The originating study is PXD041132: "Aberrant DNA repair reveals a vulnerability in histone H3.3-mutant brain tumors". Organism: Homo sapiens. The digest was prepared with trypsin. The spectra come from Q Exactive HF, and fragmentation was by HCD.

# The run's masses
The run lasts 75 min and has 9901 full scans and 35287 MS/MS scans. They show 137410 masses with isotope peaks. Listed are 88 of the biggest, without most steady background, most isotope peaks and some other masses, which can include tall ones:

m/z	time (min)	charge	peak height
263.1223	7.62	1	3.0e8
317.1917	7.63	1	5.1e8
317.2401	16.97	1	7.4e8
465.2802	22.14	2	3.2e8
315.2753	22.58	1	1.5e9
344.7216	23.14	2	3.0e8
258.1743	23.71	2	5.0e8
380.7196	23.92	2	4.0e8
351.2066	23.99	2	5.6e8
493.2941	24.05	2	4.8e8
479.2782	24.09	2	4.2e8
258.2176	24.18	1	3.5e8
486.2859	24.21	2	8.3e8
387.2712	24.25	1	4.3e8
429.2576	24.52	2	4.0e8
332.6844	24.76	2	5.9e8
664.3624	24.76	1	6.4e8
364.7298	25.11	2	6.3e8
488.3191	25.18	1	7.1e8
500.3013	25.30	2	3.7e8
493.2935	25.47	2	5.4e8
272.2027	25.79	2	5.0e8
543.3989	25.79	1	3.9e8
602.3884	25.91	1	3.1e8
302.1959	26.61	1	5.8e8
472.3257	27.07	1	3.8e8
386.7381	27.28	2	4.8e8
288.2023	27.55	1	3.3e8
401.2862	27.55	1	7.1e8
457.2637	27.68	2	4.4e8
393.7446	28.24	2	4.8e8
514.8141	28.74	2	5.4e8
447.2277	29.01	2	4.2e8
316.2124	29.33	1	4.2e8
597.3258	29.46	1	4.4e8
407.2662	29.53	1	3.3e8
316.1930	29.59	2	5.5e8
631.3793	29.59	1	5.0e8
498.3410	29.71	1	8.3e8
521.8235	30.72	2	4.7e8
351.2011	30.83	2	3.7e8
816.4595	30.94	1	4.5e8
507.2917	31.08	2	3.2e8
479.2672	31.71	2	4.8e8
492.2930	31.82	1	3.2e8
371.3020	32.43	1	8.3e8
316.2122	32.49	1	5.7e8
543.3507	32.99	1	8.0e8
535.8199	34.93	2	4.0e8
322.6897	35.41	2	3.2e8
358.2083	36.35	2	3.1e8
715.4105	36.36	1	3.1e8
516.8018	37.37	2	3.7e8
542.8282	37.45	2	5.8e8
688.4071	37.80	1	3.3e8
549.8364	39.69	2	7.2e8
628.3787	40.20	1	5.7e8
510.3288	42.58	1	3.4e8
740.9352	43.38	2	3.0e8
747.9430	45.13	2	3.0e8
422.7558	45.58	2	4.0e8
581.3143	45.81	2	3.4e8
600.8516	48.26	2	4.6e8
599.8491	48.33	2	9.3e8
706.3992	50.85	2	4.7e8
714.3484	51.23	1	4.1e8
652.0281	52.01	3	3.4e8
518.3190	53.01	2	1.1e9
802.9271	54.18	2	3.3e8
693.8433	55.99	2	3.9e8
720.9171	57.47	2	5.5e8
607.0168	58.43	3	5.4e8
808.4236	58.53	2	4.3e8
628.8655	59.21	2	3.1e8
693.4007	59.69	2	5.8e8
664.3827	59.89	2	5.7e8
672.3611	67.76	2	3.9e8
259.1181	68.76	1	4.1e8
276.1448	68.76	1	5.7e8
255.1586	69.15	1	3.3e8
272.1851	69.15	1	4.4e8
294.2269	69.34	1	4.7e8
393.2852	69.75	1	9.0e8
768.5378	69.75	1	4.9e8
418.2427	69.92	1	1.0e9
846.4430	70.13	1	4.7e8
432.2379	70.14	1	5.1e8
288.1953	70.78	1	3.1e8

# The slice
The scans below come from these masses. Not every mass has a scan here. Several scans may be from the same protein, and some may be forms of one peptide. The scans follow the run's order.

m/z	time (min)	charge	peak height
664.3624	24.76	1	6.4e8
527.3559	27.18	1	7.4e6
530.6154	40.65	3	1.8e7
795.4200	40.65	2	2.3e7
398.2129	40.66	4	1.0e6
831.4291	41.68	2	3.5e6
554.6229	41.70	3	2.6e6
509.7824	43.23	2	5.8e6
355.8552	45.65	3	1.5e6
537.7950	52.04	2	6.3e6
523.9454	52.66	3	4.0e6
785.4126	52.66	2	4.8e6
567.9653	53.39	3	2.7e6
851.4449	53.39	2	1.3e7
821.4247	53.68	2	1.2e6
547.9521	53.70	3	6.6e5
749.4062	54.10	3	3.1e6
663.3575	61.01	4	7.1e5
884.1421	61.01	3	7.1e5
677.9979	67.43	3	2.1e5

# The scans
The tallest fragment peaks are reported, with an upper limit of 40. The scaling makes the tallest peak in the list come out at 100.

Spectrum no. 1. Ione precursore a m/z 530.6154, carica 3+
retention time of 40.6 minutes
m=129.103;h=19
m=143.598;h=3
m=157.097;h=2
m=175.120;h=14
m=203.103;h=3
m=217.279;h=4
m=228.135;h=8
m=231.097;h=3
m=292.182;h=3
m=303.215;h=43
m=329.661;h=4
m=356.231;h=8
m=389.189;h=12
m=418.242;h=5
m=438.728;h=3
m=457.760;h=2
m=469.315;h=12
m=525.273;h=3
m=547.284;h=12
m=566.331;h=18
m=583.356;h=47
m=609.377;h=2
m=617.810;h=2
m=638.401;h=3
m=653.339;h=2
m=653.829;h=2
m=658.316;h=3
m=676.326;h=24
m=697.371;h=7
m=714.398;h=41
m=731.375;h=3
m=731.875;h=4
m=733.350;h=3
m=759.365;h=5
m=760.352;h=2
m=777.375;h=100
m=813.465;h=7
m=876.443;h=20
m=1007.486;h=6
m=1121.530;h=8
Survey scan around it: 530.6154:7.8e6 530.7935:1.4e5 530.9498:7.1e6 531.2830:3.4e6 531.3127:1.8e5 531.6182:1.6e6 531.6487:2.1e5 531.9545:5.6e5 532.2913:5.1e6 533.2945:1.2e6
Annotation:
175.12: y1 +R
303.22: y2 +K
418.24: y3 +D
547.28: y4 +E
676.33: y5 +E
777.38: y6 +T
389.19: y6²⁺
876.44: y7 +V
438.73: y7²⁺
1007.49: y8 +M
1121.53: y9 +N
617.81: y10²⁺ +I
731.38: y13²⁺ +GVA
356.23: b4
469.32: b5 +I
583.36: b6 +N
292.18: b6²⁺
714.40: b7 +M
813.47: b8 +V
457.76: b9²⁺ +T
143.60: y2-NH3²⁺
658.32: y5-H2O
329.66: y5-H2O²⁺
759.37: y6-H2O
760.35: y6-NH3
566.33: b6-NH3
697.37: b7-NH3
129.10: int GV-CO
157.10: int GV
203.10: int TE-CO
228.14: int IN
231.10: int TE
731.88: y13²⁺+i
Top candidate: KGVAINMVTEEDKR
Confidence: 99%

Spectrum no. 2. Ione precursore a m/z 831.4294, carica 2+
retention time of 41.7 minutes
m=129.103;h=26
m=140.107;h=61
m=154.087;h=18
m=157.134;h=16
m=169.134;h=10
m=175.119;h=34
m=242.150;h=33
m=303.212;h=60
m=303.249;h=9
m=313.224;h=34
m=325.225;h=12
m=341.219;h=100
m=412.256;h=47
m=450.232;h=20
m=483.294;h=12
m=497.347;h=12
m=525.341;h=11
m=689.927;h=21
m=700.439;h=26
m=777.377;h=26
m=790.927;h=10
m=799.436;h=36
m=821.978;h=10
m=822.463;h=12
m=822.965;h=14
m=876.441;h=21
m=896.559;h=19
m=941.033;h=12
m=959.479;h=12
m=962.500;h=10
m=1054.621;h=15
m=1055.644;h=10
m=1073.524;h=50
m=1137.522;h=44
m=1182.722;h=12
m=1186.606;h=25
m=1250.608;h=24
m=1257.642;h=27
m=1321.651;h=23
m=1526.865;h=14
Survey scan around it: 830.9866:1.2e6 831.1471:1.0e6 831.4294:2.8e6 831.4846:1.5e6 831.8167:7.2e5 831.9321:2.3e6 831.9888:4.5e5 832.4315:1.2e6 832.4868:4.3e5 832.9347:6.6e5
Compared with scan 1, this peptide measures about 72.02 Da heavier. The peaks in common include that scan's y1, y2, y6 and y7.
Annotation:
175.12: y1 +R
303.21: y2 +K
777.38: y6
876.44: y7 +V
1137.52: y9 +NM[Oxidation]
1250.61: y10 +I
1321.65: y11 +A
242.15: b2 +K[Propionyl]G
341.22: b3 +V
412.26: b4 +A
525.34: b5 +I
959.48: y8-CH4SO
1073.52: y9-CH4SO
1186.61: y10-CH4SO
1257.64: y11-CH4SO
157.13: a1
313.22: a3
497.35: a5
799.44: p-CH4SO²⁺
Top candidate: K[Propionyl]GVAINM[Oxidation]VTEEDKR
Confidence: 90%

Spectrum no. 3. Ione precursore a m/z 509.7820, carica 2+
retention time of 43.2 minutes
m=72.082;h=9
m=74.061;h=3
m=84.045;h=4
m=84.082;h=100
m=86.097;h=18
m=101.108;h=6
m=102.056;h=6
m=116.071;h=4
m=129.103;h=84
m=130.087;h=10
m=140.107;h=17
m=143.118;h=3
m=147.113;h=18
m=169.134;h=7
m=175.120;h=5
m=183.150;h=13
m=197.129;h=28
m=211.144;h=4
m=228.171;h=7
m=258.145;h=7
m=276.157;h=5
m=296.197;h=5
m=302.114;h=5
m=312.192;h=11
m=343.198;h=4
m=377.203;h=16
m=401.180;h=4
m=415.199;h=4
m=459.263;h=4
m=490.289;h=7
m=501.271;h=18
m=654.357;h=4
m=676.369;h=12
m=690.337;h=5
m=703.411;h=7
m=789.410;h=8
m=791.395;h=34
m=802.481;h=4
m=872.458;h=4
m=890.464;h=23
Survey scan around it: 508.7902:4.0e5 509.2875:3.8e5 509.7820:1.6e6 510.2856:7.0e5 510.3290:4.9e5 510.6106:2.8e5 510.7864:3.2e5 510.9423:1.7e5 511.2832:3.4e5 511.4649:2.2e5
Annotation:
147.11: y1 +K
276.16: y2 +E
377.20: y3 +T
490.29: y4 +L
676.37: y5 +W
791.40: y6 +D
890.46: y7 +V
228.17: b2 +KV
343.20: b3 +D
872.46: b7
129.10: y1-H2O
130.09: y1-NH3
258.15: y2-H2O
211.14: b2-NH3
101.11: a1
501.27: p-NH3²⁺
415.20: int DWL
72.08: imm. V
74.06: imm. T
84.05: imm. E-H2O
84.08: imm. K-NH3
86.10: imm. L/I
102.06: imm. E
Top candidate: KVDWLTEK
Confidence: 99%

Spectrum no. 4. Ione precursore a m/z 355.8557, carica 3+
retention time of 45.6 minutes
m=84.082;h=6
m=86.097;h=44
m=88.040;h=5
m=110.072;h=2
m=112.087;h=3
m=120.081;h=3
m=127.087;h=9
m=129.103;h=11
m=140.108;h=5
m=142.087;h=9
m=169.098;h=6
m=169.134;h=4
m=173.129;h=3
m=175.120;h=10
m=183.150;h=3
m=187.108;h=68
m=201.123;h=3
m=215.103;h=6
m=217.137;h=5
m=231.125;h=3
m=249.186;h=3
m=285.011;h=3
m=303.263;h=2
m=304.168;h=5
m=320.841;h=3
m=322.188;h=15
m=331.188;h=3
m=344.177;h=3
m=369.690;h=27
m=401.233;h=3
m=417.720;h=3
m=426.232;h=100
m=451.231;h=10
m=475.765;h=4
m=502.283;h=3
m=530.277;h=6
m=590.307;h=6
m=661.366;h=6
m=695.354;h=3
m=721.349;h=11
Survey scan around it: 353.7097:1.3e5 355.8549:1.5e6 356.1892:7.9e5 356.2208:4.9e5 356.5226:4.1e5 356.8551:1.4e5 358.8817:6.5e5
Annotation:
175.12: y1 +R
322.19: y2 +F
451.23: y3 +E
304.17: y4²⁺ +R
369.69: y5²⁺ +M
426.23: y6²⁺ +I
475.77: y7²⁺ +V
215.10: b2 +DV
590.31: y4-NH3
721.35: y5-NH3
417.72: y6-NH3²⁺
88.04: a1
187.11: a2
401.23: int IMR
530.28: int IMRE
86.10: imm. L/I
112.09: imm. R-NH3
120.08: imm. F
Top candidate: DVIMREFR
Confidence: 99%

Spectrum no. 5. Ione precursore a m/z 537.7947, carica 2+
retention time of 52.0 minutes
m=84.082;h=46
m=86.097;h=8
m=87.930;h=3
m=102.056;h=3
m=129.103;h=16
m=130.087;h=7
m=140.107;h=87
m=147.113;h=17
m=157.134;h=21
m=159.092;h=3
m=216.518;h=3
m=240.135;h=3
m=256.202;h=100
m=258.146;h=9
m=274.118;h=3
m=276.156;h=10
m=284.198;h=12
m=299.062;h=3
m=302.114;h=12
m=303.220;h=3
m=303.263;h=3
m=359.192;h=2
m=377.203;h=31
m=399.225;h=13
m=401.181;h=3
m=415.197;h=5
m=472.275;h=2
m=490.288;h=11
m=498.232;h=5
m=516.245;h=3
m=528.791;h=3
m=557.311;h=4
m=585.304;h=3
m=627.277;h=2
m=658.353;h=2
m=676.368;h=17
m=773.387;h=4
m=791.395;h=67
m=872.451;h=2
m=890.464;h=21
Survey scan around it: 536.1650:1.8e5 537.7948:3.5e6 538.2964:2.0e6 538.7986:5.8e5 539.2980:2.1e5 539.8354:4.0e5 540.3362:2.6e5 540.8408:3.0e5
Relative to scan 3, the neutral mass is about 56.03 Da heavier. The peaks in common include that scan's y1, y2, y3, y4, y5, y6 and y7. Shifted by that mass: scan 3's b2 to 284.20, b3 to 399.23.
Annotation:
147.11: y1 +K
276.16: y2 +E
377.20: y3 +T
490.29: y4 +L
676.37: y5 +W
791.40: y6 +D
890.46: y7 +V
284.20: b2 +K[Propionyl]V
399.23: b3 +D
585.30: b4 +W
129.10: y1-H2O
130.09: y1-NH3
258.15: y2-H2O
359.19: y3-H2O
472.28: y4-H2O
658.35: y5-H2O
773.39: y6-H2O
872.45: y7-H2O
157.13: a1
256.20: a2
557.31: a4
528.79: p-H2O²⁺
274.12: int DW-CO
302.11: int DW
401.18: int VDW
415.20: int DWL
516.25: int DWLT
84.08: imm. K-NH3
86.10: imm. L/I
102.06: imm. E
159.09: imm. W
Top candidate: K[Propionyl]VDWLTEK
Confidence: 90%

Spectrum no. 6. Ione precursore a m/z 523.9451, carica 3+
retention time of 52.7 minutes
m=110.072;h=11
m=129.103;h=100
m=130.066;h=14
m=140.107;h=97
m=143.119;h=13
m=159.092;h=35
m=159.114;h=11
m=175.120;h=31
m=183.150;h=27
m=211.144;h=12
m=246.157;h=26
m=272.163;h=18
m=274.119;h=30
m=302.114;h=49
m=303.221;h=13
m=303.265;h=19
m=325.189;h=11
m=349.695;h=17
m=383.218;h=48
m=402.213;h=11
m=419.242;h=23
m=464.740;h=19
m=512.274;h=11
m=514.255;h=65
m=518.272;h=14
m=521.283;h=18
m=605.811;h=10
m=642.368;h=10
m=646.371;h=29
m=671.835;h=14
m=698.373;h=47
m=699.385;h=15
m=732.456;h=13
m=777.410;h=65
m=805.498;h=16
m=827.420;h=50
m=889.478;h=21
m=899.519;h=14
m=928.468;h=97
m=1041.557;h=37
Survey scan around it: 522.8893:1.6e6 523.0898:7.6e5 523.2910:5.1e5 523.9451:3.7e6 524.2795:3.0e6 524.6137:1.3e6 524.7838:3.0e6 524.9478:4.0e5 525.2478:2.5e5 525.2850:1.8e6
Against scan 3, the neutral mass is about 551.26 Da heavier. Moved by the same mass: scan 3's y1 to 698.37 (y5 here), y2 to 827.42 (y6 here), y3 to 928.47 (y7 here), y4 to 1041.56 (y8 here).
Annotation:
175.12: y1 +R
246.16: y2 +A
383.22: y3 +H
514.26: y4 +M
698.37: y5 +K[Propionyl]
349.70: y5²⁺
827.42: y6 +E
928.47: y7 +T
464.74: y7²⁺
1041.56: y8 +L
521.28: y8²⁺
671.84: y10²⁺ +DW
642.37: b5
512.27: y8-H2O²⁺
605.81: y9-NH3²⁺
211.14: b2-NH3
325.19: b3-H2O
518.27: p-NH3³⁺
274.12: int DW-CO
302.11: int DW
110.07: imm. H
159.09: imm. W
Top candidate: KVDWLTEK[Propionyl]MHAR
Confidence: 90%

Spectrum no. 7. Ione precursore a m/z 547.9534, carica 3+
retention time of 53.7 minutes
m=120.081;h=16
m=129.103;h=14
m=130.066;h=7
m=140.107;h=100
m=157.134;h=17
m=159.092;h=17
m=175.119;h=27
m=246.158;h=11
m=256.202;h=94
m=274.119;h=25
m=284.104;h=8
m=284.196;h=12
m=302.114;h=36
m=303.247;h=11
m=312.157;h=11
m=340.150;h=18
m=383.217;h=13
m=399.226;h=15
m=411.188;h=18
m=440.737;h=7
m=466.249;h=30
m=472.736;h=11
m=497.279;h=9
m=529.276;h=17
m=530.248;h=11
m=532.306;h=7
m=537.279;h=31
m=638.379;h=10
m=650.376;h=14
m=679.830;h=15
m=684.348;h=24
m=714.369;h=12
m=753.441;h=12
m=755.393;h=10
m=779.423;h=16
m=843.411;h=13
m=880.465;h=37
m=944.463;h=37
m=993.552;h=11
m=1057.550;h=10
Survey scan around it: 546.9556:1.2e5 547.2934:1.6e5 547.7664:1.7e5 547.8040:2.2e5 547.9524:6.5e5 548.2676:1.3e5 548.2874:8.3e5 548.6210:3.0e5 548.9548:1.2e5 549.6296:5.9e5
Relative to scan 6, this peptide measures about 72.02 Da heavier. Shared peaks include scan 6's y1, y2 and y3.
Annotation:
175.12: y1 +R
246.16: y2 +A
383.22: y3 +H
530.25: y4 +M[Oxidation]
714.37: y5 +K[Propionyl]
843.41: y6 +E
944.46: y7 +T
472.74: y7²⁺
1057.55: y8 +L
529.28: y8²⁺
679.83: y10²⁺ +DW
284.20: b2 +K[Propionyl]V
399.23: b3 +D
650.38: y5-CH4SO
880.47: y7-CH4SO
440.74: y7-CH4SO²⁺
993.55: y8-CH4SO
497.28: y8-CH4SO²⁺
157.13: a1
256.20: a2
274.12: int DW-CO
302.11: int DW
159.09: imm. W
Top candidate: K[Propionyl]VDWLTEK[Propionyl]M[Oxidation]HAR
Confidence: 85%
Lower-ranked matches: something unlisted, 15%

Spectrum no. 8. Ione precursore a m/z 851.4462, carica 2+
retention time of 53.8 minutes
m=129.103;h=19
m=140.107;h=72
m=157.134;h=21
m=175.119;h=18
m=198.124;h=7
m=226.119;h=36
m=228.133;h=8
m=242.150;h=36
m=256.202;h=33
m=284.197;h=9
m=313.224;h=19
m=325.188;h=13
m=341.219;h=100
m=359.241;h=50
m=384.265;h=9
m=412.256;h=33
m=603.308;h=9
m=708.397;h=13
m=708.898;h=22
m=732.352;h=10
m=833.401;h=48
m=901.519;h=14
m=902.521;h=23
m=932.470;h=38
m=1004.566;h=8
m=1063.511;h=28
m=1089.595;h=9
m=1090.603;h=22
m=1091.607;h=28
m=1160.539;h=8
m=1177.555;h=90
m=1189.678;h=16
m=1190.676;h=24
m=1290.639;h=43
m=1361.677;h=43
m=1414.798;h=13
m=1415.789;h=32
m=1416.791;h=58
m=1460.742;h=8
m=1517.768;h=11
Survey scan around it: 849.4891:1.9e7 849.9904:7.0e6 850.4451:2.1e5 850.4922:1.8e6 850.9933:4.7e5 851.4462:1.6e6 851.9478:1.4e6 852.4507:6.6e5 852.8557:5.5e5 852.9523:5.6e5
Relative to scan 2, the neutral mass is about 40.03 Da heavier. The peaks in common include scan 2's b2, b3, b4 and y1. Shifted by that mass: scan 2's y9 to 1177.56, y10 to 1290.64, y11 to 1361.68.
Annotation:
175.12: y1 +R
359.24: y2 +K[Propionyl]
603.31: y4 +ED
732.35: y5 +E
833.40: y6 +T
932.47: y7 +V
1063.51: y8 +M
1177.56: y9 +N
1290.64: y10 +I
1361.68: y11 +A
1460.74: y12 +V
1517.77: y13 +G
242.15: b2 +K[Propionyl]G
341.22: b3 +V
412.26: b4 +A
157.13: a1
313.22: a3
228.13: int IN
284.20: int VAI
Top candidate: K[Propionyl]GVAINMVTEEDK[Propionyl]R
Confidence: 90%

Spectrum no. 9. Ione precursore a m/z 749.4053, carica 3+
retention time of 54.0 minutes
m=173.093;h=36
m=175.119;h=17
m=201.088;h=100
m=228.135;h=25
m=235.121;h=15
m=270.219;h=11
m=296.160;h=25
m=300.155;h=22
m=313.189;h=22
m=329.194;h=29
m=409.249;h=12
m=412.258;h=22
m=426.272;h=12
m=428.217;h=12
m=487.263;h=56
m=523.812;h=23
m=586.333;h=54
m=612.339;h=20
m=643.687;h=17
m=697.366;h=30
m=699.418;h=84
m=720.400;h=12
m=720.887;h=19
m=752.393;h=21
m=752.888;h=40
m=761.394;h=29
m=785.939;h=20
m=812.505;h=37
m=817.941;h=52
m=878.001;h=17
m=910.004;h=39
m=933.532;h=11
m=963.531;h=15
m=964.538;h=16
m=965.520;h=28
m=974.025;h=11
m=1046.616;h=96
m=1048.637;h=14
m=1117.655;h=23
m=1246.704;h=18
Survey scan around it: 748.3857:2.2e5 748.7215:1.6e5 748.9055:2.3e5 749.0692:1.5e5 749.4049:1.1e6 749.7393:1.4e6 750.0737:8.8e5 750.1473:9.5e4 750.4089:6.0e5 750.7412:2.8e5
Annotation:
175.12: y1 +R
329.19: y3 +PG
487.26: y5 +GT
586.33: y6 +V
699.42: y7 +I
812.51: y8 +I
1046.62: y10 +PH
523.81: y10²⁺
1117.66: y11 +A
1246.70: y12 +E
697.37: y13²⁺ +M[Oxidation]
761.39: y14²⁺ +Q
817.94: y15²⁺ +L
910.00: y16²⁺ +K[Propionyl]
974.03: y17²⁺ +Q
201.09: b2 +AE
300.16: b3 +V
428.22: b4 +Q
612.34: b5 +K[Propionyl]
752.39: y14-H2O²⁺
752.89: y14-NH3²⁺
785.94: y15-CH4SO²⁺
878.00: y16-CH4SO²⁺
965.52: y17-NH3²⁺
173.09: a2
228.14: int VQ
235.12: int PH
313.19: int QK[Propionyl]
412.26: int VQK[Propionyl]
426.27: int QK[Propionyl]L
Top candidate: AEVQK[Propionyl]LQM[Oxidation]EAPHIIVGTPGR
Confidence: 90%

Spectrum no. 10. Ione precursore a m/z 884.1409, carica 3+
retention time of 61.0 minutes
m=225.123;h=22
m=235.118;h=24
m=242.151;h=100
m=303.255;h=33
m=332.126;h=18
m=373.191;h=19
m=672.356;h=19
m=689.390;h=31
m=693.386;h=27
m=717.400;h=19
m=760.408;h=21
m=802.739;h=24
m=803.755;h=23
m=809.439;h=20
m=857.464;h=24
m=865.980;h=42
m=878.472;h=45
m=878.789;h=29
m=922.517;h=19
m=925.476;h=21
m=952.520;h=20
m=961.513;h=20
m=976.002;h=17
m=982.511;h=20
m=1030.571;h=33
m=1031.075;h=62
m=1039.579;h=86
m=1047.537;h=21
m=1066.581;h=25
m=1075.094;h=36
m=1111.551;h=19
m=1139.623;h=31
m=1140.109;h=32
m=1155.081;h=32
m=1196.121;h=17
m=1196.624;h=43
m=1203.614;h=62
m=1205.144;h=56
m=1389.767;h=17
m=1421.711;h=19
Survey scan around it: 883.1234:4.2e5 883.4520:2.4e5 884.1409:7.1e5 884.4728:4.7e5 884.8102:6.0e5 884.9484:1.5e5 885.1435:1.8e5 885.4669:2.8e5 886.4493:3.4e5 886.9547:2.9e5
Annotation:
689.39: y5
809.44: y14²⁺
865.98: y15²⁺ +I
922.52: y16²⁺ +I
1039.58: y18²⁺ +PH
1075.09: y19²⁺ +A
1139.62: y20²⁺ +E
1205.14: y21²⁺ +M
242.15: b2 +LQ
373.19: b3 +M
857.46: y15-NH3²⁺
1030.57: y18-H2O²⁺
1031.08: y18-NH3²⁺
1066.58: y19-NH3²⁺
1196.62: y21-NH3²⁺
225.12: b2-NH3
878.47: p-NH3³⁺
235.12: int PH
332.13: int MEA
Top candidate: LQMEAPHIIVGTPGRVFDMLNRR
Confidence: 90%

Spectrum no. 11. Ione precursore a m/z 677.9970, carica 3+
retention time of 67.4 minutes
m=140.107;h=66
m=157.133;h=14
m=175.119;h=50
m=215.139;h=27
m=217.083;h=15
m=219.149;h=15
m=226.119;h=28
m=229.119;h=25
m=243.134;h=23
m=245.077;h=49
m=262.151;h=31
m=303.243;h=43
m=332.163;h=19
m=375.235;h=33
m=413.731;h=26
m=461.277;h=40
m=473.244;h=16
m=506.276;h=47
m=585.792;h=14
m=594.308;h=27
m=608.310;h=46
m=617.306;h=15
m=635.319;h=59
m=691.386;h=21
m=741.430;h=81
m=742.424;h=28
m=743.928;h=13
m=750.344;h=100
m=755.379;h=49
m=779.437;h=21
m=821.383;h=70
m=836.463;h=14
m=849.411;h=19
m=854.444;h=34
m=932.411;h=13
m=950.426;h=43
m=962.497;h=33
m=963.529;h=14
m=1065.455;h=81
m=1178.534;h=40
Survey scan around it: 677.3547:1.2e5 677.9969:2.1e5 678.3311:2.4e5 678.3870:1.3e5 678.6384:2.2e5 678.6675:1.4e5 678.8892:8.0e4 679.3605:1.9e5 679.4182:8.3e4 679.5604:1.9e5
Annotation:
175.12: y1 +R
262.15: y2 +S
375.24: y3 +L
506.28: y4 +M
635.32: y5 +E
750.34: y6 +D
821.38: y7 +A
950.43: y8 +E
1065.46: y9 +D
1178.53: y10 +L
461.28: b3 +YIK[Propionyl]
608.31: b4 +M[Oxidation]
755.38: b5 +F
854.44: b6 +V
617.31: y5-H2O
932.41: y8-H2O
691.39: b5-CH4SO
217.08: int DE-CO
229.12: int LD
245.08: int DE
332.16: int K[Propionyl]M[Oxidation]
Top candidate: YIK[Propionyl]M[Oxidation]FVLDEADEMLSR
Confidence: 90%

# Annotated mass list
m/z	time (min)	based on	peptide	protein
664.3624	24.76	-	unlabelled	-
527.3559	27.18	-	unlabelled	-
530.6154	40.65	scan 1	KGVAINMVTEEDKR	EIF4A1
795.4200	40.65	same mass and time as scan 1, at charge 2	KGVAINMVTEEDKR	EIF4A1
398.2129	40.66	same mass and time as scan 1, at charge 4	KGVAINMVTEEDKR	EIF4A1
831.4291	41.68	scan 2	K[Propionyl]GVAINM[Oxidation]VTEEDKR	EIF4A1
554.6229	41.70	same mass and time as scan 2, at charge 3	K[Propionyl]GVAINM[Oxidation]VTEEDKR	EIF4A1
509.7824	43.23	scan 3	KVDWLTEK	EIF4A1 (or a close relative)
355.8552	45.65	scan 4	DVIMREFR	EIF4A1 (or a close relative)
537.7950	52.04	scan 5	K[Propionyl]VDWLTEK	EIF4A1 (or a close relative)
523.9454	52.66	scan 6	KVDWLTEK[Propionyl]MHAR	EIF4A1 (or a close relative)
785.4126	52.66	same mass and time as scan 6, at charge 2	KVDWLTEK[Propionyl]MHAR	EIF4A1 (or a close relative)
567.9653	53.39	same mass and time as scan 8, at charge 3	K[Propionyl]GVAINMVTEEDK[Propionyl]R	EIF4A1
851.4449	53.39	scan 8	K[Propionyl]GVAINMVTEEDK[Propionyl]R	EIF4A1
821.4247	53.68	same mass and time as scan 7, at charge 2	K[Propionyl]VDWLTEK[Propionyl]M[Oxidation]HAR	EIF4A1 (or a close relative)
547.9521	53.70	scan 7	K[Propionyl]VDWLTEK[Propionyl]M[Oxidation]HAR	EIF4A1 (or a close relative)
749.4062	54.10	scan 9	AEVQK[Propionyl]LQM[Oxidation]EAPHIIVGTPGR	EIF4A1
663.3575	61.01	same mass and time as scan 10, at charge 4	LQMEAPHIIVGTPGRVFDMLNRR	EIF4A1
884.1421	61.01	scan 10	LQMEAPHIIVGTPGRVFDMLNRR	EIF4A1
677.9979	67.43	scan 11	YIK[Propionyl]M[Oxidation]FVLDEADEMLSR	EIF4A1

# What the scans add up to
- Scans 1, 2, 3, 4, 5, 6, 7, 8, 9, 10 and 11: 7 peptides of Eukaryotic initiation factor 4A-I (EIF4A1, P60842). These scans cover residues 142-169, 175-190, 284-295, 312-319 and 369-382 of its 406 residues. 3 of the peptides could also come from a close relative.